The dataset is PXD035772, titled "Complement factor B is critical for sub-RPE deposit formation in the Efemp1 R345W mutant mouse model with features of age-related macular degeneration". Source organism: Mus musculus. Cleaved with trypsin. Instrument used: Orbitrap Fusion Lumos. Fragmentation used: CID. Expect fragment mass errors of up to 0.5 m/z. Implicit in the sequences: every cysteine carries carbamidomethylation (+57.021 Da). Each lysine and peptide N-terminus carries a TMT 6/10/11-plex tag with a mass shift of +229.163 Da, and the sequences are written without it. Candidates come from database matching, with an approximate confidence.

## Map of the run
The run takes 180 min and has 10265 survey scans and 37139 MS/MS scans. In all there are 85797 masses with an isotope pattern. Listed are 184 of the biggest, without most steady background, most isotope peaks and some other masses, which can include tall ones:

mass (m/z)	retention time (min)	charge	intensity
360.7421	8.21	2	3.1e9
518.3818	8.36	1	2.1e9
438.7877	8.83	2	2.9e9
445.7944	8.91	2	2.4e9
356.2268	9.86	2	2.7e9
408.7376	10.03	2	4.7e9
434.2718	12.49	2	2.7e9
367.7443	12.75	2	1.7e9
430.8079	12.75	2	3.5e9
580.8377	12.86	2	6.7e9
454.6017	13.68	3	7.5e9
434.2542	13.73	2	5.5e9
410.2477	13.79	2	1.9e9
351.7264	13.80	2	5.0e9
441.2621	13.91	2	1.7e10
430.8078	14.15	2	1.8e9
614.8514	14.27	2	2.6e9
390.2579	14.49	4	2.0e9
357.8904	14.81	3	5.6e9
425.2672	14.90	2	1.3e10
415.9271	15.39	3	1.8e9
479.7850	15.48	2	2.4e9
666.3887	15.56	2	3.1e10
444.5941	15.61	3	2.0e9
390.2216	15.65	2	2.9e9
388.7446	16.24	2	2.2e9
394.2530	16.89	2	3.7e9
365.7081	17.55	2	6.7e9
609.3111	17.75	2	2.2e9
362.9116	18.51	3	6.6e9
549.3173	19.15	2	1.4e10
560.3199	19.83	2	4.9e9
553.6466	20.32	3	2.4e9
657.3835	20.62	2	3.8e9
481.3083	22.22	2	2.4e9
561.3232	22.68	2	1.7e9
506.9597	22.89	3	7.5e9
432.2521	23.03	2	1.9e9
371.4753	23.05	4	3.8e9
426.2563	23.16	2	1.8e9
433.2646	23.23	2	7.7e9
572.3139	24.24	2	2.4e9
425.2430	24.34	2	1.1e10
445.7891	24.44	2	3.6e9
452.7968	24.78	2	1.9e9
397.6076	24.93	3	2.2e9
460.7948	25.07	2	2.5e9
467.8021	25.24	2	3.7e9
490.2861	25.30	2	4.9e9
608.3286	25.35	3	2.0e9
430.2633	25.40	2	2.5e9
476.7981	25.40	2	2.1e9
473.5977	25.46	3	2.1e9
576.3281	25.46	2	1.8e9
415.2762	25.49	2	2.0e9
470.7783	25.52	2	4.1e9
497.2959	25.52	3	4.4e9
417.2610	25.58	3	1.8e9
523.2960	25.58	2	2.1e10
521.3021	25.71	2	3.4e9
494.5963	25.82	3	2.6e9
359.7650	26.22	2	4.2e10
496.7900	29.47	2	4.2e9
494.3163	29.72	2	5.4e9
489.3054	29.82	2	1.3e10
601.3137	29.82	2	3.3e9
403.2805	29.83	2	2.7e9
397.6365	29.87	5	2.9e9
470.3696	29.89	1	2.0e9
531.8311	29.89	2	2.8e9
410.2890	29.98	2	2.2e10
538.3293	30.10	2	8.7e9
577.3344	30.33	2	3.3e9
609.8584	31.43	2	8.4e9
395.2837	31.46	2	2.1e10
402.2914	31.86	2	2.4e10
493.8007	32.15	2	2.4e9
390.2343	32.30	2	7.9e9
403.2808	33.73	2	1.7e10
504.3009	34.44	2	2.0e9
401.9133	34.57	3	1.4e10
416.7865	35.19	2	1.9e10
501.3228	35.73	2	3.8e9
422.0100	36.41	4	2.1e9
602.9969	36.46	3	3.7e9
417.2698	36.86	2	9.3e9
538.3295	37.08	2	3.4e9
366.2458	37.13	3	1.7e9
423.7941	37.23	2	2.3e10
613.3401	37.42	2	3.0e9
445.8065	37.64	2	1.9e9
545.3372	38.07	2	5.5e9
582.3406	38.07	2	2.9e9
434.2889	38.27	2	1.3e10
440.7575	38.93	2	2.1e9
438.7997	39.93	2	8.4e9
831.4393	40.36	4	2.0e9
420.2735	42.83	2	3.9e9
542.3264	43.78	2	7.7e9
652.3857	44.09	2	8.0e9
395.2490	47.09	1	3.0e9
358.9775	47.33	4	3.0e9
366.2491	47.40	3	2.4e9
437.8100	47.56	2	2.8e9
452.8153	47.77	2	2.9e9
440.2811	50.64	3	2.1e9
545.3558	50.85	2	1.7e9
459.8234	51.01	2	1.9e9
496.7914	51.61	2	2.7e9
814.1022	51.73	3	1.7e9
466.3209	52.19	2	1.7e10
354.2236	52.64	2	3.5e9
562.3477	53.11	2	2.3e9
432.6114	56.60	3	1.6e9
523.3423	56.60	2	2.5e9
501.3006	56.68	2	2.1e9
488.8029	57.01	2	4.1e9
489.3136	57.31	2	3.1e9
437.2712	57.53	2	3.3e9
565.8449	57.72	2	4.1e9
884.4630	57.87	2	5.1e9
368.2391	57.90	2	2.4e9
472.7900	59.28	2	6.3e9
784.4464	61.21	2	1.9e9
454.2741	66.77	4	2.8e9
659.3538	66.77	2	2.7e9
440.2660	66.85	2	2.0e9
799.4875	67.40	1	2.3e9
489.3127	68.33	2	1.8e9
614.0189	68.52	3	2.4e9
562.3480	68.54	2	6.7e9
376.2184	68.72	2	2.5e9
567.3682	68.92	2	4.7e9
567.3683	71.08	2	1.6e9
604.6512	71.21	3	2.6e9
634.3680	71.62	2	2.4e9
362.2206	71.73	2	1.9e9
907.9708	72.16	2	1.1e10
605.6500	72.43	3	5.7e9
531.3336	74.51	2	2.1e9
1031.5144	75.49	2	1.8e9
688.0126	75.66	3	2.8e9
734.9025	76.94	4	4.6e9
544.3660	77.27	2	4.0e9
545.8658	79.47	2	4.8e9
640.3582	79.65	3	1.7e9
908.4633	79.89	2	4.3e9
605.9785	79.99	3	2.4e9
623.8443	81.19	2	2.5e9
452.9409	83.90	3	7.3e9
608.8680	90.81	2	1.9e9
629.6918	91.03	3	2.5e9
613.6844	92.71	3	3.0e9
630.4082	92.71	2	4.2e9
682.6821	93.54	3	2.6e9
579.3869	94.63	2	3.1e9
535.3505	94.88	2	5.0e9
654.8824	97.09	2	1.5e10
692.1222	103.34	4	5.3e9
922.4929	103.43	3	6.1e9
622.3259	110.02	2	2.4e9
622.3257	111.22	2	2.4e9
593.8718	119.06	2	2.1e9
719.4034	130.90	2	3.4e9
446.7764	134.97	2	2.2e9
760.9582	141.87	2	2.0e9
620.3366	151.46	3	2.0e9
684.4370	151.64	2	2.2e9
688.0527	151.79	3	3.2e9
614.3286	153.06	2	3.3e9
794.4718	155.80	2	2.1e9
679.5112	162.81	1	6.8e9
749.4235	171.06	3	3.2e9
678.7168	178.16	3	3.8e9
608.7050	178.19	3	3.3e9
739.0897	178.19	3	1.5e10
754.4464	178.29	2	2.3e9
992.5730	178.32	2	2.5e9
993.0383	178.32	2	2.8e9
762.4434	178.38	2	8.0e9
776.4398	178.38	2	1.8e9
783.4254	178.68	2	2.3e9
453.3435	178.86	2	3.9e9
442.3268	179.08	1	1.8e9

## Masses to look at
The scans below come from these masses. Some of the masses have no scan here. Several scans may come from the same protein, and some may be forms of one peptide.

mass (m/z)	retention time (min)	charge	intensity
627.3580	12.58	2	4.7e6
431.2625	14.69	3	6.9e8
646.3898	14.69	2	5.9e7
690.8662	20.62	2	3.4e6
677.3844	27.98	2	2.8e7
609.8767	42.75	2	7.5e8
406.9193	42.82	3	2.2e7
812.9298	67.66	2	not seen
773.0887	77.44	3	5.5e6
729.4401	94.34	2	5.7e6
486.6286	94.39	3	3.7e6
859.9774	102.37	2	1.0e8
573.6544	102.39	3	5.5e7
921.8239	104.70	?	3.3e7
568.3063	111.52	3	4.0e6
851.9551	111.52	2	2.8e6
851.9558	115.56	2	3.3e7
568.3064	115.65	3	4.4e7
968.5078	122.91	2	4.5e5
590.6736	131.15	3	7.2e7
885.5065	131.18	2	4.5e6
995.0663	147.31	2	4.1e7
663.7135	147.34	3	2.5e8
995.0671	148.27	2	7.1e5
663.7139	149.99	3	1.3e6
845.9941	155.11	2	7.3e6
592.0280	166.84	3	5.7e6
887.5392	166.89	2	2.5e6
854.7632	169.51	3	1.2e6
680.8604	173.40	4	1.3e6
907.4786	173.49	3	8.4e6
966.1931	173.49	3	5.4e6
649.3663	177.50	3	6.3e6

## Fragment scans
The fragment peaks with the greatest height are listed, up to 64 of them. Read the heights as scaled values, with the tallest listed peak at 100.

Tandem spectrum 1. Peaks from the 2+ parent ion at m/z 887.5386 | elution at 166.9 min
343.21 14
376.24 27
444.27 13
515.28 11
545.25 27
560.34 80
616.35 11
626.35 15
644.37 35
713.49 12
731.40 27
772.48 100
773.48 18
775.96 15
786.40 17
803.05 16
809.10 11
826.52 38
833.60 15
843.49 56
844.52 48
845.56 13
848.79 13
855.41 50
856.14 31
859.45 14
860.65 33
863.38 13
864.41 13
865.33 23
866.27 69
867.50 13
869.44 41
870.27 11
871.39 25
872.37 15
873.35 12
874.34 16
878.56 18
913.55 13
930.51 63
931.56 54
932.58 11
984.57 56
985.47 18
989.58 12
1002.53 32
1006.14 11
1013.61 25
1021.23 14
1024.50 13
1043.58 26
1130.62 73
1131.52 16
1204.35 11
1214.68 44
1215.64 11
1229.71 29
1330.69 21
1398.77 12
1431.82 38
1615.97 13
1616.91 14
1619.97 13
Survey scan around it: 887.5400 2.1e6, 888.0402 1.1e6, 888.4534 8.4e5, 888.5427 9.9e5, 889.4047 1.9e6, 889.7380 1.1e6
Explained peaks:
343.21: b1
376.24: y1
444.27: b2
545.25: b3
560.34: y3
616.35: a4
626.35: b4-18
644.37: b4
713.49: b5-18
731.40: b5
772.48: y5
773.48: y5 isotope
826.52: b6-18
843.49: y6
878.56: precursor-18(2+)
913.55: b7-18
930.51: y7
984.57: b8-18
985.47: b8-18 isotope
1002.53: b8
1043.58: y8
1130.62: y9
1131.52: y9 isotope
1214.68: b10
1215.64: b10 isotope
1229.71: y10
1330.69: y11
1398.77: b12
1431.82: y12
Top candidate: ITTVSLSAPDALK, probability 99%
Protein: Sortilin-related receptor (Sorl1, O88307)

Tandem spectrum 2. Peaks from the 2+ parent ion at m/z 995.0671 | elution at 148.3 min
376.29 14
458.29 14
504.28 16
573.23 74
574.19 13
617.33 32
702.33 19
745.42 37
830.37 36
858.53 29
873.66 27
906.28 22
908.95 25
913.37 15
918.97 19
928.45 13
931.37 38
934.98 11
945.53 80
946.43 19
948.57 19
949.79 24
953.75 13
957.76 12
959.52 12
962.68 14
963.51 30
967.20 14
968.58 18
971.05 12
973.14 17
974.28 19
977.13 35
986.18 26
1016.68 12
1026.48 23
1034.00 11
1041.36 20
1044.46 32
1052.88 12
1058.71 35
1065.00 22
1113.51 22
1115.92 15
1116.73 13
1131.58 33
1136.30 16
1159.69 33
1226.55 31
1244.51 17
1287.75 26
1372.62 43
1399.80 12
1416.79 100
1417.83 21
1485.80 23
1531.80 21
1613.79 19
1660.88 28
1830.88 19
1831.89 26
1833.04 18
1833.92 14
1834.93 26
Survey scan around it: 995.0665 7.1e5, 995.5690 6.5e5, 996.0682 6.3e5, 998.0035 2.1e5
Explained peaks:
376.29: y1
458.29: b2
504.28: y2
573.23: b3
574.19: b3 isotope
617.33: y3
702.33: b4
745.42: y4
830.37: b5
858.53: y5
913.37: b6-18
931.37: b6
945.53: y6
946.43: y6 isotope
986.18: precursor-18(2+)
1026.48: b7-18
1044.46: b7
1058.71: y7
1113.51: b8-18
1131.58: b8
1159.69: y8
1226.55: b9-18
1244.51: b9
1287.75: y9
1372.62: b10
1399.80: y10-17
1416.79: y10
1417.83: y10 isotope
1485.80: b11
1531.80: y11
1613.79: b12
1660.88: y12
Top candidate: VEDEQTLSLQLQK, probability 99%
Protein: Myosin-3 (Myh3, P13541)

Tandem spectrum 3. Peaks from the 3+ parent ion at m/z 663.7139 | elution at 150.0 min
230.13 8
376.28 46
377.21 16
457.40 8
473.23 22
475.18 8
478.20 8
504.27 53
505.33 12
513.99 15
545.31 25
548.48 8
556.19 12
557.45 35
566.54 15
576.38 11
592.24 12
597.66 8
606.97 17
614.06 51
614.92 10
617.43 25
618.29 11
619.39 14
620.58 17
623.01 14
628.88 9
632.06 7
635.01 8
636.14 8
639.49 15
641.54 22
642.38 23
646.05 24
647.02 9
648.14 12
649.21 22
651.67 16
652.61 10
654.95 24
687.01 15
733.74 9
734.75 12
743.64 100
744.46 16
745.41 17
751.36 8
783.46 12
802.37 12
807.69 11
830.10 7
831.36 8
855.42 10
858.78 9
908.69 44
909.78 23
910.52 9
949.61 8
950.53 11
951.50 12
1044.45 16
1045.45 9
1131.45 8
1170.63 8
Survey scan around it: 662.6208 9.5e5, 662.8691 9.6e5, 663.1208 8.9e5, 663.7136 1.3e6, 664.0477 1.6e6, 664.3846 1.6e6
Same neutral mass as scan 2, in a different charge state, but 2 min later. Recurring here: that scan's b7, b8, y1, y2, y3 and y4.
Explained peaks:
376.28: y1
377.21: y1 isotope
457.40: b6-18(2+)
473.23: y6(2+)
504.27: y2
505.33: y2 isotope
545.31: a3
557.45: b8-18(2+)
566.54: b8(2+)
614.06: b9-18(2+)
617.43: y3
618.29: y3 isotope
623.01: b9(2+)
687.01: b10(2+)
743.64: b11(2+)
745.41: y4
802.37: a5
807.69: b12(2+)
831.36: y12(2+)
1044.45: b7
1045.45: b7 isotope
1131.45: b8
Top candidate: VEDEQTLSLQLQK, probability 99%
Protein: Myosin-3 (Myh3, P13541)

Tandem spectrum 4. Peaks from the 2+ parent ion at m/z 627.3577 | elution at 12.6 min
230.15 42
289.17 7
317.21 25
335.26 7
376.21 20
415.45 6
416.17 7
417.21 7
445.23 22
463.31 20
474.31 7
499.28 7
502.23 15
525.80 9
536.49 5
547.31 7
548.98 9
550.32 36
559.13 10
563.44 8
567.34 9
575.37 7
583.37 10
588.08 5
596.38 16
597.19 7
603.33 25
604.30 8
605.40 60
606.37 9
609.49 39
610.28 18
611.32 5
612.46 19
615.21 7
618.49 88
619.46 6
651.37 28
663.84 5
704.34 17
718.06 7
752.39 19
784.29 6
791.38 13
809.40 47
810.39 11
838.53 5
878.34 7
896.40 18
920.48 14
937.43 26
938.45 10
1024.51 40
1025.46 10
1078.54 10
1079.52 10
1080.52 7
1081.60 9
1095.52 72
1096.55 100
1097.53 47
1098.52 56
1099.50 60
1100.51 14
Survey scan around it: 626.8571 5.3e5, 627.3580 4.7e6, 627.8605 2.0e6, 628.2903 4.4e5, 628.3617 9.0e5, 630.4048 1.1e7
Explained peaks:
289.17: a1
317.21: b1
376.21: y1
417.21: a2
445.23: b2
463.31: y2
474.31: a3
502.23: b3
550.32: y3
575.37: a4
603.33: b4
604.30: b4 isotope
618.49: precursor-18(2+)
651.37: y4
704.34: b5
752.39: y5
791.38: b6
809.40: y6
810.39: y6 isotope
878.34: b7
920.48: y7-17
937.43: y7
938.45: y7 isotope
Top candidate: SQGTTSSK, probability 99%
Protein: HECT-type E3 ubiquitin transferase (Herc1, E9PZP8)

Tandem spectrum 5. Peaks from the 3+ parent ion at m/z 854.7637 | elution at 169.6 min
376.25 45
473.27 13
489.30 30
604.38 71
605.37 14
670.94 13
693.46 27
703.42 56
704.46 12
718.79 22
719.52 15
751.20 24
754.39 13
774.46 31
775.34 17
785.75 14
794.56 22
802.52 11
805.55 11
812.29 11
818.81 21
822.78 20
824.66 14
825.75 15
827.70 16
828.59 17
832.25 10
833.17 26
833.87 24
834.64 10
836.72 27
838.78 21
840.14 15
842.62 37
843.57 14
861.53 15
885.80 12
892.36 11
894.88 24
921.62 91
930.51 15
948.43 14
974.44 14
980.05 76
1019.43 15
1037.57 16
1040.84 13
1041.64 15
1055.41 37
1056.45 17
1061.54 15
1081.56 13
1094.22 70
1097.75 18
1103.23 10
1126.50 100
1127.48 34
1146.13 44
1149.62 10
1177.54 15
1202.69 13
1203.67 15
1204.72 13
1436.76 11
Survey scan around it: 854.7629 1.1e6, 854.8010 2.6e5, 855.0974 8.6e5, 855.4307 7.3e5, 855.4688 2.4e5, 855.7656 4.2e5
Explained peaks:
376.25: y1
473.27: b3
489.30: y2
604.38: y3
605.37: y3 isotope
703.42: y4
704.46: y4 isotope
718.79: y11(2+)
751.20: b12(2+)
754.39: y12(2+)
774.46: y5
775.34: y5 isotope
842.62: b14-18(2+)
861.53: y6
892.36: b7
894.88: b15(2+)
921.62: b16-18(2+)
930.51: b16(2+)
974.44: y7
980.05: b17(2+)
1037.57: b18(2+)
1055.41: b8
1056.45: b8 isotope
1061.54: y8
1094.22: b19(2+)
1126.50: b9
1127.48: b9 isotope
1436.76: y11
Top candidate: GSVCDGSYAPDYSLSAVDLK, probability 99%
Protein: Dual specificity calcium/calmodulin-dependent 3',5'-cyclic nucleotide phosphodiesterase 1A (Pde1a, Q61481)

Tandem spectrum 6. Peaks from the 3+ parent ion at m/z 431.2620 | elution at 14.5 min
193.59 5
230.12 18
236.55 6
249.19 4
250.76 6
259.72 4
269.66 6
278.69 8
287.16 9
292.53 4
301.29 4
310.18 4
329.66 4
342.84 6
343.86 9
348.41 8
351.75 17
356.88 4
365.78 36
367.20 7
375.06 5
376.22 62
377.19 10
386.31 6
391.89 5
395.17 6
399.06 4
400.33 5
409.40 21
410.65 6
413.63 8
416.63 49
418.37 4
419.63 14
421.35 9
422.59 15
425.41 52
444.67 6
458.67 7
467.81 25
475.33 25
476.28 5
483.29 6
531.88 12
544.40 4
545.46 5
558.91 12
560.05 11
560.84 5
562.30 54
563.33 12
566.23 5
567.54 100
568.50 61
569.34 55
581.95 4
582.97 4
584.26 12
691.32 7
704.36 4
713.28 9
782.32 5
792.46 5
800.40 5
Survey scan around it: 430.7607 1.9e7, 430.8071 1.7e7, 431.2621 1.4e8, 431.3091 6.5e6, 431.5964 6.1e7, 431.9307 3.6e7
Explained peaks:
365.78: b4(2+)
376.22: y1
377.19: y1 isotope
386.31: b1
409.40: b5(2+)
425.41: precursor-18(3+)
458.67: b6(2+)
475.33: y2
476.28: y2 isotope
483.29: b2-17
562.30: y3
563.33: y3 isotope
584.26: b3-17
691.32: y4
792.46: y5
Top candidate: RNTESVK, probability 99%
Protein: Myosin-3 (Myh3, P13541)

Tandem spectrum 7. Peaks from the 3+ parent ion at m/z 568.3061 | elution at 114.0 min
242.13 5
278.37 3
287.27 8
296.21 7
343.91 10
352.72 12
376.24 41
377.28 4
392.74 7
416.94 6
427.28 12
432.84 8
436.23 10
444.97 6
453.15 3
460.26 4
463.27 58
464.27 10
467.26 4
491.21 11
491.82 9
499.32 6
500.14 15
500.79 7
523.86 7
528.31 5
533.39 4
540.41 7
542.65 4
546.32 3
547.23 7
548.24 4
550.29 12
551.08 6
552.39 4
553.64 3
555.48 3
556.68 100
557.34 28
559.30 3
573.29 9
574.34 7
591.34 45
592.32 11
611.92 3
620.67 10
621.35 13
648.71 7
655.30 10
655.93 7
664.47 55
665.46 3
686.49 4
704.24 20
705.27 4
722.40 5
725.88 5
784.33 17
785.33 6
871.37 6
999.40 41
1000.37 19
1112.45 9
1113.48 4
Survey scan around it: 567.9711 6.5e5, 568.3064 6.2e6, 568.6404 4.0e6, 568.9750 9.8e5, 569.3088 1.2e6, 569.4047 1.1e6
Explained peaks:
296.21: y3(2+)
352.72: y4(2+)
376.24: y1
377.28: y1 isotope
416.94: y5(2+)
427.28: b5-18(2+)
436.23: b5(2+)
460.26: y6(2+)
463.27: y2
491.21: b6-18(2+)
500.14: b6(2+)
556.68: b7(2+)
573.29: y3-18
591.34: y3
592.32: y3 isotope
620.67: b8(2+)
621.35: b3
655.30: b9-18(2+)
664.47: b9(2+)
686.49: y4-18
784.33: b4
785.33: b4 isotope
871.37: b5
999.40: b6
1000.37: b6 isotope
1112.45: b7
1113.48: b7 isotope
Top candidate: DFEYSQLQSK, probability 99%
Protein: Myosin-3 (Myh3, P13541)

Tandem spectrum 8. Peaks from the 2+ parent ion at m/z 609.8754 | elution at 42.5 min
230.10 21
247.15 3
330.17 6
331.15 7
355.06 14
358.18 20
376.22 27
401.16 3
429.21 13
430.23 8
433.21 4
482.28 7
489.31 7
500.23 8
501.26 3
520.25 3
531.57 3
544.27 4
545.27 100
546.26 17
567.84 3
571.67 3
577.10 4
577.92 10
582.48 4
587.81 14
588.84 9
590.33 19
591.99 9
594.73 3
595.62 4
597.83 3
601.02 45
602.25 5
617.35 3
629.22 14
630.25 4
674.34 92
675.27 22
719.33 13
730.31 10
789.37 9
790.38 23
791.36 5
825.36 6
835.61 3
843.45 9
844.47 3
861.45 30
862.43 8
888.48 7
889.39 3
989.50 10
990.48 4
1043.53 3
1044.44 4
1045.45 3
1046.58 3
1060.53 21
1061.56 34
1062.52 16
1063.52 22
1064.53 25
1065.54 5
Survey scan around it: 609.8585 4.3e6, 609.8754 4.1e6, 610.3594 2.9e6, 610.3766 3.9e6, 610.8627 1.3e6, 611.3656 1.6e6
Explained peaks:
330.17: a1
358.18: b1
376.22: y1
401.16: a2
429.21: b2
482.28: b3-18
489.31: y2
500.23: b3
501.26: b3 isotope
590.33: y3
601.02: precursor-18(2+)
629.22: b4
630.25: b4 isotope
719.33: y4
730.31: b5
790.38: y5
791.36: y5 isotope
825.36: b6-18
843.45: b6
861.45: y6
862.43: y6 isotope
Top candidate: QAAETIK, probability 99%
Protein: Myosin-3 (Myh3, P13541)

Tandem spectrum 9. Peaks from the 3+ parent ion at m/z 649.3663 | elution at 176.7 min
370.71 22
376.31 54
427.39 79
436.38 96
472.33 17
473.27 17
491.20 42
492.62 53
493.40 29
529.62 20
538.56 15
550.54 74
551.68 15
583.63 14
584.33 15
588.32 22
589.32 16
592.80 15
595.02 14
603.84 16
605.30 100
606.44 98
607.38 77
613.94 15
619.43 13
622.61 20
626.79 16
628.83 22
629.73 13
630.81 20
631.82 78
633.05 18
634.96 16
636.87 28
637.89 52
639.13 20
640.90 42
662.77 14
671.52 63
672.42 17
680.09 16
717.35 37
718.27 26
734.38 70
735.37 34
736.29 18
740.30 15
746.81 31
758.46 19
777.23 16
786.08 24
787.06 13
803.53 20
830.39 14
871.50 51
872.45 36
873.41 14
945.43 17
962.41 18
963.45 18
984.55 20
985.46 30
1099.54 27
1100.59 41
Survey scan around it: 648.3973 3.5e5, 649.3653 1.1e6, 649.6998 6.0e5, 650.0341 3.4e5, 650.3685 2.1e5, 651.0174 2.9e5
Explained peaks:
376.31: y1
427.39: b6-18(2+)
436.38: b6(2+)
491.20: y2
492.62: b7(2+)
538.56: y7(2+)
550.54: b8(2+)
588.32: y3-17
595.02: y8(2+)
605.30: y3
671.52: b10(2+)
734.38: y4
735.37: y4 isotope
758.46: b5
786.08: b12(2+)
830.39: y5-17
871.50: b6
872.45: b6 isotope
945.43: y6-17
962.41: y6
984.55: b7
1099.54: b8
Top candidate: LAQESILDLENDK, probability 99%
Protein: Myosin-3 (Myh3, P13541)

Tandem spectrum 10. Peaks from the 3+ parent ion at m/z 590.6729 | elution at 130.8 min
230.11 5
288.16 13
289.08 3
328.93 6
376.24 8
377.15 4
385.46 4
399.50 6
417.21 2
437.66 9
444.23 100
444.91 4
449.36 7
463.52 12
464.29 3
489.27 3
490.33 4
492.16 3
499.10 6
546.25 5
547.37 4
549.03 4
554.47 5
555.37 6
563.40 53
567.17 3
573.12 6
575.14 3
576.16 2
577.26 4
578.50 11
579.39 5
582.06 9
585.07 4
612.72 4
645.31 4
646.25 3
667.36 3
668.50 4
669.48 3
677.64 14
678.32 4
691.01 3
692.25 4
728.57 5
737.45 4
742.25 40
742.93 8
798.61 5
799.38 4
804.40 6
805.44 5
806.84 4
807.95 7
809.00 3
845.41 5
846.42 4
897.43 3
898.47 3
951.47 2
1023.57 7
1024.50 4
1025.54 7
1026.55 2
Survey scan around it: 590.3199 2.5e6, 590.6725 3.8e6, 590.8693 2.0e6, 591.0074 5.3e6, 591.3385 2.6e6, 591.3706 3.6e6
Explained peaks:
288.16: y2
417.21: y3
463.52: b6(2+)
546.25: y4
563.40: b8(2+)
645.31: y5
677.64: b10(2+)
742.25: b11(2+)
845.41: y7
Top candidate: RANLLQAEVEELR, probability 99%
Protein: Myosin-3 (Myh3, P13541)

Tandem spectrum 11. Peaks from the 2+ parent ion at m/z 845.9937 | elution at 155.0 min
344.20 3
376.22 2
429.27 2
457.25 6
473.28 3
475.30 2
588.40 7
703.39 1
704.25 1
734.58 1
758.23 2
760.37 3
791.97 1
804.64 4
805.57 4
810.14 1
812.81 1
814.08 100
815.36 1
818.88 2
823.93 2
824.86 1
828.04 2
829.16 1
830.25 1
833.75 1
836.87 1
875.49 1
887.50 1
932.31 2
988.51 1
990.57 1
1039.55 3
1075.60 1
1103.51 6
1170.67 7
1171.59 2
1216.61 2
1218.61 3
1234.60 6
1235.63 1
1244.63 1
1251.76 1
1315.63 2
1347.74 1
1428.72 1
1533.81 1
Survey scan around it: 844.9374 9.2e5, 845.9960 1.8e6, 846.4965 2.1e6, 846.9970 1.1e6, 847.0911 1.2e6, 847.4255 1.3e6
Explained peaks:
344.20: b1
376.22: y1
429.27: a2
475.30: y2
588.40: y3
703.39: y4
760.37: a5
804.64: y5
988.51: b7
1103.51: b8
1234.60: y9
1235.63: y9 isotope
1315.63: b10
Top candidate: NLPM[Oxidation]SVTDIVK, probability 80%; or NLP[Oxidation]MSVTDIVK, probability 20%
Protein: DnaJ homolog subfamily B member 4 (Dnajb4, Q9D832)

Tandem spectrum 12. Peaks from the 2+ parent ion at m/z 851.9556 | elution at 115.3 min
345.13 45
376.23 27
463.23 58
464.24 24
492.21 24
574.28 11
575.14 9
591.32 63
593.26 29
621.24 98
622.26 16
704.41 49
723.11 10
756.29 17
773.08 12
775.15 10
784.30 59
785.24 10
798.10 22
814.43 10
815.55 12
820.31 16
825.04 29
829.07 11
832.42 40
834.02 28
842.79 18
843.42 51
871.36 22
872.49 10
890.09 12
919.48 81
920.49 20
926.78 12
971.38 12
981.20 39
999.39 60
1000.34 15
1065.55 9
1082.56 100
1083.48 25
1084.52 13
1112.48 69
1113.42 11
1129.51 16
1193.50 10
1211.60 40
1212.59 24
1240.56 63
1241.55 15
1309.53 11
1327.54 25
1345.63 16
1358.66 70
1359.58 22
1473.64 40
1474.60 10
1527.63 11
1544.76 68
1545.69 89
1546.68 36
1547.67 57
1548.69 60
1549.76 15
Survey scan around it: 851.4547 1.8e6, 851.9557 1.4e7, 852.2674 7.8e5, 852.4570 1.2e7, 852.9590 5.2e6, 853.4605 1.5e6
The same neutral mass as scan 7, in a different charge state. The peaks in common include that scan's b3, b4, b5, b6, b7, y1, y2 and y3.
Explained peaks:
345.13: b1
376.23: y1
463.23: y2
492.21: b2
574.28: y3-17
591.32: y3
593.26: a3
621.24: b3
622.26: b3 isotope
704.41: y4
756.29: a4
784.30: b4
785.24: b4 isotope
814.43: y5-18
832.42: y5
842.79: precursor-18(2+)
871.36: b5
872.49: b5 isotope
919.48: y6
920.49: y6 isotope
971.38: a6
999.39: b6
1000.34: b6 isotope
1065.55: y7-17
1082.56: y7
1083.48: y7 isotope
1112.48: b7
1113.42: b7 isotope
1211.60: y8
1212.59: y8 isotope
1240.56: b8
1241.55: b8 isotope
1309.53: b9-18
1327.54: b9
1358.66: y9
1359.58: y9 isotope
Top candidate: DFEYSQLQSK, probability 99%
Protein: Myosin-3 (Myh3, P13541)

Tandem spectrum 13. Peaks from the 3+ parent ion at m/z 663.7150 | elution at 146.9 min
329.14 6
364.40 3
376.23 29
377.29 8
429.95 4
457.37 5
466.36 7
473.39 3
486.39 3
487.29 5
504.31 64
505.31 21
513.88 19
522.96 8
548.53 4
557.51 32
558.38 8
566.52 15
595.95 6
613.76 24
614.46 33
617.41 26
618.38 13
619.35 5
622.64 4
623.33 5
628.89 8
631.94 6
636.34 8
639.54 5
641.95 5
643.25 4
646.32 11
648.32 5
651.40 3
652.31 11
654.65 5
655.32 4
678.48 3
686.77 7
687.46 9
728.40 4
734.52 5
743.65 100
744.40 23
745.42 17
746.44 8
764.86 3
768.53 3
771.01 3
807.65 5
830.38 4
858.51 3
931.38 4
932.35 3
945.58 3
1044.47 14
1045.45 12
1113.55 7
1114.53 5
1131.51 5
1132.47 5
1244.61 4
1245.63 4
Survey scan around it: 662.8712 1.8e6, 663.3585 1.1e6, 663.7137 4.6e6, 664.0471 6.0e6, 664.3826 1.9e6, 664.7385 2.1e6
The same precursor as scan 3, but 3 min earlier. Shared peaks include that scan's b8, b8(2+), b11(2+), y1, y2, y3, y4 and y6(2+).
Explained peaks:
329.14: b1
376.23: y1
377.29: y1 isotope
466.36: b6(2+)
473.39: y6(2+)
487.29: y2-17
504.31: y2
505.31: y2 isotope
513.88: b7-18(2+)
522.96: b7(2+)
557.51: b8-18(2+)
566.52: b8(2+)
613.76: b9-18(2+)
617.41: y3
618.38: y3 isotope
728.40: y4-17
743.65: b11(2+)
745.42: y4
746.44: y4 isotope
830.38: b5
858.51: y5
931.38: b6
945.58: y6
1044.47: b7
1113.55: b8-18
1131.51: b8
1244.61: b9
Top candidate: VEDEQTLSLQLQK, probability 99%
Protein: Myosin-3 (Myh3, P13541)

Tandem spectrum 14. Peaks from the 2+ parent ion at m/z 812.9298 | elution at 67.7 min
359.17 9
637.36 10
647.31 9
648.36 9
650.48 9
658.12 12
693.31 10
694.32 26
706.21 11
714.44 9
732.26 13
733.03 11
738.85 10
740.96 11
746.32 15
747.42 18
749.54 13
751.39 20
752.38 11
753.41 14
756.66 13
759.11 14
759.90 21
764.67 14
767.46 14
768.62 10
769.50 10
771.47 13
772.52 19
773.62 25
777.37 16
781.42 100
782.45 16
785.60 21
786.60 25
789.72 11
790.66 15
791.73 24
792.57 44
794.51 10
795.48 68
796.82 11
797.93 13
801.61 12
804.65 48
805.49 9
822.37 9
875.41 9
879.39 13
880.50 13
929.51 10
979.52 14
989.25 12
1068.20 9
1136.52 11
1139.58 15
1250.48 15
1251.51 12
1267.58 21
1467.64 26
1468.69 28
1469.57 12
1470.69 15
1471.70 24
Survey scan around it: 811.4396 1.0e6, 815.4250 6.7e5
Explained peaks:
359.17: b1
637.36: y3
647.31: b3
746.32: b4
751.39: y4
752.38: y4 isotope
879.39: y5
Top candidate: EQCVQNFNK, probability 65%
Protein: Myc box-dependent-interacting protein 1 (Bin1, O08539), if the peptide is right

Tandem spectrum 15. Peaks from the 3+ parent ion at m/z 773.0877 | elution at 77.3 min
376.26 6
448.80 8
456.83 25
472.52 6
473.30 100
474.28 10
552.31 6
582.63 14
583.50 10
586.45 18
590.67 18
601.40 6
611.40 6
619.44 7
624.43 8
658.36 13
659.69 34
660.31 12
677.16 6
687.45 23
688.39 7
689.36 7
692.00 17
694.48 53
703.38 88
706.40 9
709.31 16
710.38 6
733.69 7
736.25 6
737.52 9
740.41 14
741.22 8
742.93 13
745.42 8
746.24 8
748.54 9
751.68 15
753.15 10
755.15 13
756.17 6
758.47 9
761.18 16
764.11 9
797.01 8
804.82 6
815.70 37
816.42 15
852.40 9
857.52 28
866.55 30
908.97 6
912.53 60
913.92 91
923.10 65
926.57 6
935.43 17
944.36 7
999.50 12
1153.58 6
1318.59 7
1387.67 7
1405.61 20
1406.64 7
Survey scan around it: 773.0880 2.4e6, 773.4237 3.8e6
Explained peaks:
376.26: y1
456.83: y7(2+)
473.30: y2
474.28: y2 isotope
586.45: y3
624.43: b10(2+)
659.69: b11(2+)
687.45: y4
688.39: y4 isotope
692.00: y13(2+)
694.48: b12-18(2+)
703.38: b12(2+)
709.31: b4
710.38: b4 isotope
740.41: y5-18
741.22: y5-18 isotope
742.93: b13-18(2+)
751.68: b13(2+)
758.47: y5
804.82: y15(2+)
815.70: b15(2+) or y6
857.52: b16-18(2+)
866.55: b16(2+)
912.53: y7
913.92: b17-18(2+)
923.10: b17(2+)
935.43: b6
999.50: y8
1318.59: b11
1387.67: b12-18
1405.61: b12
1406.64: b12 isotope
Top candidate: VNHEPEPASGASPGATIPK, probability 99%
Protein: Myc box-dependent-interacting protein 1 (Bin1, O08539)

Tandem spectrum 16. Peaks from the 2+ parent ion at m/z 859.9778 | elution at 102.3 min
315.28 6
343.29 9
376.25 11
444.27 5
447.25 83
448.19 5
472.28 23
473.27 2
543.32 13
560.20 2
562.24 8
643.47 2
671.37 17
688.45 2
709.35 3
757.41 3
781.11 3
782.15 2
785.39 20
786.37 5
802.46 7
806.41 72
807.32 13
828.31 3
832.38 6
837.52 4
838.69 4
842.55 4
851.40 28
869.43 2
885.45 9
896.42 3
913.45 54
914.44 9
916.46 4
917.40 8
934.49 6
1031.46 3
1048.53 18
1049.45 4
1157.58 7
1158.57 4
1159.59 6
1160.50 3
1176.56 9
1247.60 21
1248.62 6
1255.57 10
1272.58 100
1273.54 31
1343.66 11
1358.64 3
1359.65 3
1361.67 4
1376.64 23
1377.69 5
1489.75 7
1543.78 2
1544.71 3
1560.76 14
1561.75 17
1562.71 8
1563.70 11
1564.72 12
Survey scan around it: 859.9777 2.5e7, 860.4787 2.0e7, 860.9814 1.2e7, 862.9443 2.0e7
Explained peaks:
315.28: a1
343.29: b1
376.25: y1
444.27: a2
447.25: y2
448.19: y2 isotope
472.28: b2
473.27: b2 isotope
543.32: b3
562.24: y3
643.47: a4
671.37: b4
709.35: y4
757.41: a5
785.39: b5
786.37: b5 isotope
806.41: y5
807.32: y5 isotope
885.45: a6
896.42: b6-17
913.45: b6
914.44: b6 isotope
916.46: y6-18
917.40: y6-17
934.49: y6
1031.46: y7-17
1048.53: y7
1049.45: y7 isotope
1157.58: b8
1159.59: y8-17
1160.50: y8-17 isotope
1176.56: y8
1247.60: y9
1248.62: y9 isotope
1255.57: b9-17
1272.58: b9
1273.54: b9 isotope
1343.66: b10
1358.64: y10-18
1376.64: y10
1377.69: y10 isotope
Top candidate: IEAQNQPFDAK, probability 99%
Protein: Myosin-3 (Myh3, P13541)

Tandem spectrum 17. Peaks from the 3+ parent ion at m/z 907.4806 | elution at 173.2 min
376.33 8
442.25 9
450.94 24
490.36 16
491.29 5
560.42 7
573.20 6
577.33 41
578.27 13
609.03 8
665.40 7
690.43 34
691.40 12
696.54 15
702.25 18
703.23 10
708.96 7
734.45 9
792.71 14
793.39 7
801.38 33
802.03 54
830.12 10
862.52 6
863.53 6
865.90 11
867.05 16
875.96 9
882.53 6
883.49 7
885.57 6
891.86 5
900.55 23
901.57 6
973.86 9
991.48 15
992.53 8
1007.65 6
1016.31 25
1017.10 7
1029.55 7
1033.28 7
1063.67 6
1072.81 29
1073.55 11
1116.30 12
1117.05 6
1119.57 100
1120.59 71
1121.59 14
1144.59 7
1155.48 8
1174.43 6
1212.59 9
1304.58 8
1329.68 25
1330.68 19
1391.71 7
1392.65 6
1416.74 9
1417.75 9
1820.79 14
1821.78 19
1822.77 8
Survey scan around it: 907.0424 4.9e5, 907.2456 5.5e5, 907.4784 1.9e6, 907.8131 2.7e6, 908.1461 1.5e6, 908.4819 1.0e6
Explained peaks:
376.33: y1
442.25: b2
450.94: y6(2+)
490.36: y2
491.29: y2 isotope
577.33: y3
578.27: y3 isotope
665.40: b9(2+)
690.43: y4
691.40: y4 isotope
696.54: y10(2+)
708.96: b10(2+)
734.45: b4
801.38: y12(2+)
862.52: b5
865.90: y13(2+)
882.53: y6-18
883.49: y6-17
900.55: y6
901.57: y6 isotope
991.48: b6
992.53: b6 isotope
1016.31: b15(2+)
1029.55: y7
1063.67: b16-18(2+)
1072.81: b16(2+)
1116.30: b17(2+)
1119.57: b7
1120.59: b7 isotope
1144.59: y8
1304.58: y9
1329.68: b9
1330.68: b9 isotope
1391.71: y10
1392.65: y10 isotope
1416.74: b10
1417.75: b10 isotope
1820.79: b13
1821.78: b13 isotope
Top candidate: LVYEQEQPLSCDEPILSNK, probability 99%
Protein: Phosphatidylethanolamine-binding protein 1 (Pebp1, P70296)

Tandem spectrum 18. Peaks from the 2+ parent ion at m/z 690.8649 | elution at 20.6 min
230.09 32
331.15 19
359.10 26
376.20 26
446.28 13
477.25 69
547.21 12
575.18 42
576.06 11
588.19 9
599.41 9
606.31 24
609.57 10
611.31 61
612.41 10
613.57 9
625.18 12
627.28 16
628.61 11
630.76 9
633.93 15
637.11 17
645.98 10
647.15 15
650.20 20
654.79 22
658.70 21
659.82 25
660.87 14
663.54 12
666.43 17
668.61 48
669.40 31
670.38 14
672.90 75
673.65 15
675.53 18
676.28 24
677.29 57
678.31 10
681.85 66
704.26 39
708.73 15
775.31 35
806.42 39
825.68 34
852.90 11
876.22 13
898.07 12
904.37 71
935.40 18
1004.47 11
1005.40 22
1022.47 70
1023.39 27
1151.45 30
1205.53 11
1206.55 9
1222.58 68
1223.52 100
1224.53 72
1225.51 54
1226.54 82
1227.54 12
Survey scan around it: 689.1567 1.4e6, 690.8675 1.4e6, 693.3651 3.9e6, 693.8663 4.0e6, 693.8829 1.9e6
Explained peaks:
331.15: a1
359.10: b1
376.20: y1
446.28: b2
477.25: y2
547.21: a3
575.18: b3
576.06: b3 isotope
606.31: y3
676.28: a4
677.29: y4
678.31: y4 isotope
681.85: precursor-18(2+)
704.26: b4
775.31: b5
806.42: y5
904.37: b6
935.40: y6
1004.47: y7-18
1005.40: b7
1022.47: y7
1023.39: y7 isotope
Top candidate: ESEEAETK, probability 99%
Protein: Glutamate-rich protein 5 (Erich5, Q8K0S2)

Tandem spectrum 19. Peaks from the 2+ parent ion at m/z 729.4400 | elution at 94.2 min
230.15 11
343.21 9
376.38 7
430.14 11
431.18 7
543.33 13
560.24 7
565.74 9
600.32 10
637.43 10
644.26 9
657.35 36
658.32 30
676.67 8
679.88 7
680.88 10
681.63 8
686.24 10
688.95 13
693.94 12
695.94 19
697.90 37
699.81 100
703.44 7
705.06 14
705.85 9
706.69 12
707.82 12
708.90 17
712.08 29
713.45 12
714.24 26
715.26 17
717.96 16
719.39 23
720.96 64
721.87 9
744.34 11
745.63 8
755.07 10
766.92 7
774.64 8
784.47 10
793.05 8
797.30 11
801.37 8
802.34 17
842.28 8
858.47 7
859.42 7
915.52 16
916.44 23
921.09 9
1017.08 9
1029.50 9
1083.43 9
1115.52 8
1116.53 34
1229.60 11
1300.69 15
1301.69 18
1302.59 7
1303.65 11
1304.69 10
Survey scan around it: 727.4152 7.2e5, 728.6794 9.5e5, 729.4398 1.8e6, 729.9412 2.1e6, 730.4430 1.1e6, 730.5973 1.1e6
Explained peaks:
343.21: b1
376.38: y1
430.14: b2
543.33: b3
560.24: y3
600.32: b4
657.35: y4
714.24: b5
744.34: y5
784.47: b6-17
801.37: b6
858.47: y6
915.52: y7
1115.52: y9
Top candidate: ISIGNSPPSK, probability 99%
Protein: Prolyl endopeptidase FAP (Fap, P97321)

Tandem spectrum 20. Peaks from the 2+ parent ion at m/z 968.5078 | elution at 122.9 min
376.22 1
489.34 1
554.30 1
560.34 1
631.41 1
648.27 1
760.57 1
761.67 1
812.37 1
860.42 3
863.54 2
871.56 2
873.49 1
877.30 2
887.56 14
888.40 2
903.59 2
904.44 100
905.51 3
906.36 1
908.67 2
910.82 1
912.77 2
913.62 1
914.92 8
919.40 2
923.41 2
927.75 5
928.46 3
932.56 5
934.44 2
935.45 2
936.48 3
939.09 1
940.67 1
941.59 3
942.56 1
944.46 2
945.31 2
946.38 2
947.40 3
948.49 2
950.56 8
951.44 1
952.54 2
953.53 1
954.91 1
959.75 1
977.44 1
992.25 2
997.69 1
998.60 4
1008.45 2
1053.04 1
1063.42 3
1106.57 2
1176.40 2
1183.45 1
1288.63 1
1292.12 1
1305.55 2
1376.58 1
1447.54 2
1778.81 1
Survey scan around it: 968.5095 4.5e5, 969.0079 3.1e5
Explained peaks:
1063.42: b7
Top candidate: CEESQAELEAALK, probability 90%
Protein: Myosin-3 (Myh3, P13541)

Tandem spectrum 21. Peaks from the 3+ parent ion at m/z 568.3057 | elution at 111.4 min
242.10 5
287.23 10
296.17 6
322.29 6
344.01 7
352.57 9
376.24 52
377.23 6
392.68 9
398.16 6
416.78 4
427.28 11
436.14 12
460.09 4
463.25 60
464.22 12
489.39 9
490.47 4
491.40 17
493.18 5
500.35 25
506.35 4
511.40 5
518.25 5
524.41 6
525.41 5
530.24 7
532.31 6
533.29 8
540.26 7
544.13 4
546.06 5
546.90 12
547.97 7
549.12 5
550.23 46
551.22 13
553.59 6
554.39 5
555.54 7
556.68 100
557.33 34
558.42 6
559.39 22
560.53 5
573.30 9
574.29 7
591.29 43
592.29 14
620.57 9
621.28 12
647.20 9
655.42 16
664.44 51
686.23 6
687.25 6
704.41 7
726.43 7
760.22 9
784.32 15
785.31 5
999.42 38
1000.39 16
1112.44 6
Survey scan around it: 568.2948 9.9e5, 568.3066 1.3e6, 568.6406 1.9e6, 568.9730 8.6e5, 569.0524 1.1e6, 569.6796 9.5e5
Same precursor as scan 7, but 3 min earlier. Recurring here: that scan's b7(2+), b8(2+), b9(2+), y1, y2, y3, y3(2+) and y5(2+).
Explained peaks:
296.17: y3(2+)
376.24: y1
377.23: y1 isotope
392.68: b4(2+)
416.78: y5(2+)
427.28: b5-18(2+)
436.14: b5(2+)
463.25: y2
491.40: b6-18(2+)
500.35: b6(2+)
533.29: y7-17(2+) or y7-18(2+)
556.68: b7(2+)
573.30: y3-18
591.29: y3
592.29: y3 isotope
620.57: b8(2+)
621.28: b3
655.42: b9-18(2+)
664.44: b9(2+)
704.41: y4
784.32: b4
785.31: b4 isotope
999.42: b6
1000.39: b6 isotope
1112.44: b7
Top candidate: DFEYSQLQSK, probability 99%
Protein: Myosin-3 (Myh3, P13541)

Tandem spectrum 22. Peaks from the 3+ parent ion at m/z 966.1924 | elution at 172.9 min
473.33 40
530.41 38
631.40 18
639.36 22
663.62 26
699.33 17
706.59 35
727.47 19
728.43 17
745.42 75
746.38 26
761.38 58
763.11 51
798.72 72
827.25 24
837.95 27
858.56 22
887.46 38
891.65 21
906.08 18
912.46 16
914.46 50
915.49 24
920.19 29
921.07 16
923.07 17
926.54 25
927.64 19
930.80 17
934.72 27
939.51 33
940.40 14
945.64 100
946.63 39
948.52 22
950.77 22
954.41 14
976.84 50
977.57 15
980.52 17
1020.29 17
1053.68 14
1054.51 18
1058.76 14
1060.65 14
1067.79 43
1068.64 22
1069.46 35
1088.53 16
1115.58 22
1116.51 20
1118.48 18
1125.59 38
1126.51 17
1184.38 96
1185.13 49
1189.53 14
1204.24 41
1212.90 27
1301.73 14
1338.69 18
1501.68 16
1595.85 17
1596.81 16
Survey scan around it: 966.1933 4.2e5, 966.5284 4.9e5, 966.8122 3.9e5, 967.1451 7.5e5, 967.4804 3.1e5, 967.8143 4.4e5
Explained peaks:
473.33: y2
530.41: y3
631.40: y4
639.36: b5
706.59: b13(2+)
727.47: y5-18
745.42: y5
746.38: y5 isotope
763.11: b14(2+)
798.72: b15(2+)
827.25: b16(2+)
858.56: y6
891.65: b17(2+)
914.46: b8
915.49: b8 isotope
920.19: b18(2+)
934.72: y17-18(2+)
945.64: y7
946.63: y7 isotope
976.84: b19(2+)
1020.29: b20(2+)
1058.76: y8
1067.79: b21-18(2+)
1115.58: y9
1116.51: y9 isotope
1184.38: b23(2+)
1212.90: b24(2+) or y23-18(2+)
1301.73: y11
1595.85: b15
1596.81: b15 isotope
Top candidate: GAPAISSTPAEAELAGEGISINTGPK, probability 90%
Protein: Phosducin-like protein (Pdcl, Q9DBX2)

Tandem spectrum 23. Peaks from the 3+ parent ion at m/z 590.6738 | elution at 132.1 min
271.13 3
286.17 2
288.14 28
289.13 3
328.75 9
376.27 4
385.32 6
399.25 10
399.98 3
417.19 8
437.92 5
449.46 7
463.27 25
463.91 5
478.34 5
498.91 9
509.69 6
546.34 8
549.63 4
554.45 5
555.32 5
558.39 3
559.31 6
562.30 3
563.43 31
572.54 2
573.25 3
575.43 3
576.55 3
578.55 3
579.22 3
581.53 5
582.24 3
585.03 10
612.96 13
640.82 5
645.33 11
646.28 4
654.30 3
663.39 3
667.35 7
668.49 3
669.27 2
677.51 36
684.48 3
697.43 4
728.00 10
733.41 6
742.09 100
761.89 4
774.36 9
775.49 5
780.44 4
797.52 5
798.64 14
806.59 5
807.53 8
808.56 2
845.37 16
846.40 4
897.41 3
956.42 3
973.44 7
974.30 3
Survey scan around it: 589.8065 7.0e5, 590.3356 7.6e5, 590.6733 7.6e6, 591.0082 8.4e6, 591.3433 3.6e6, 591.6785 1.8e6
The same precursor as scan 10. Recurring here: that scan's b8(2+), b10(2+), b11(2+), y2, y3, y4, y5 and y7.
Explained peaks:
271.13: y2-17
288.14: y2
399.25: b5(2+) or y3-18
417.19: y3
463.27: b6(2+)
498.91: b7(2+)
546.34: y4
563.43: b8(2+)
612.96: b9(2+)
645.33: y5
646.28: y5 isotope
667.35: b4-17
668.49: b4-17 isotope
677.51: b10(2+)
684.48: b4
742.09: b11(2+)
774.36: y6
775.49: y6 isotope
780.44: b5-17
797.52: b5
798.64: b12(2+)
845.37: y7
846.40: y7 isotope
973.44: y8
974.30: y8 isotope
Top candidate: RANLLQAEVEELR, probability 99%
Protein: Myosin-3 (Myh3, P13541)

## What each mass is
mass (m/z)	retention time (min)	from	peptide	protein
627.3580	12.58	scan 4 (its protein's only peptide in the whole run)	SQGTTSSK	Herc1 (rests on one peptide)
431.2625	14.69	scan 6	RNTESVK	Myh3
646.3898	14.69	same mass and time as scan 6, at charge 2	RNTESVK	Myh3
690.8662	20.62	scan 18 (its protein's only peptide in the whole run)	ESEEAETK	Erich5 (rests on one peptide)
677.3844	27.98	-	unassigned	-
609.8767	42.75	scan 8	QAAETIK	Myh3
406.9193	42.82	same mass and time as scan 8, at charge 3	QAAETIK	Myh3
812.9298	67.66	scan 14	EQCVQNFNK (uncertain)	Bin1, if the peptide is right
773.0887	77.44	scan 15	VNHEPEPASGASPGATIPK	Bin1
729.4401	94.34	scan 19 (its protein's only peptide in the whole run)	ISIGNSPPSK	Fap (rests on one peptide)
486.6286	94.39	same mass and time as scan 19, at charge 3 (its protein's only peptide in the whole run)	ISIGNSPPSK	Fap (rests on one peptide)
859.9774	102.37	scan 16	IEAQNQPFDAK	Myh3
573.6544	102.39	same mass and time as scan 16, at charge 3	IEAQNQPFDAK	Myh3
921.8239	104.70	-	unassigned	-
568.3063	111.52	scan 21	DFEYSQLQSK	Myh3
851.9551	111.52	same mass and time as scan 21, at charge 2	DFEYSQLQSK	Myh3
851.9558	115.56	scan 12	DFEYSQLQSK	Myh3
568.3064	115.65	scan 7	DFEYSQLQSK	Myh3
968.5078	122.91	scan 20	CEESQAELEAALK	Myh3
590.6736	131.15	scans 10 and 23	RANLLQAEVEELR	Myh3
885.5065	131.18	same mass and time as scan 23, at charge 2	RANLLQAEVEELR	Myh3
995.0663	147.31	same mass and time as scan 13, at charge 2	VEDEQTLSLQLQK	Myh3
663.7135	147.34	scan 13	VEDEQTLSLQLQK	Myh3
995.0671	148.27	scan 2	VEDEQTLSLQLQK	Myh3
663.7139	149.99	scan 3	VEDEQTLSLQLQK	Myh3
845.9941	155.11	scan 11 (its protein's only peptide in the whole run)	NLPM[Oxidation]SVTDIVK (site uncertain)	Dnajb4 (rests on one peptide)
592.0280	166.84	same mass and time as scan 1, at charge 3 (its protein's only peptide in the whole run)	ITTVSLSAPDALK	Sorl1 (rests on one peptide)
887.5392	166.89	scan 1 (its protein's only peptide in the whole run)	ITTVSLSAPDALK	Sorl1 (rests on one peptide)
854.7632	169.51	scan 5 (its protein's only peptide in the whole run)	GSVCDGSYAPDYSLSAVDLK	Pde1a (rests on one peptide)
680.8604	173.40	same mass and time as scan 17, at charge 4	LVYEQEQPLSCDEPILSNK	Pebp1
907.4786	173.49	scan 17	LVYEQEQPLSCDEPILSNK	Pebp1
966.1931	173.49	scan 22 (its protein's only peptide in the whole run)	GAPAISSTPAEAELAGEGISINTGPK	Pdcl (rests on one peptide)
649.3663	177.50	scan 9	LAQESILDLENDK	Myh3

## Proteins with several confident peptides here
- Scans 2, 3, 6, 7, 8, 9, 10, 12, 13, 16, 20, 21 and 23: 8 peptides of Myosin-3 (Myh3, P13541). These scans cover residues 25-35, 1062-1074, 1085-1107, 1461-1473, 1636-1642, 1678-1690 and 1833-1839 of its 1940 residues.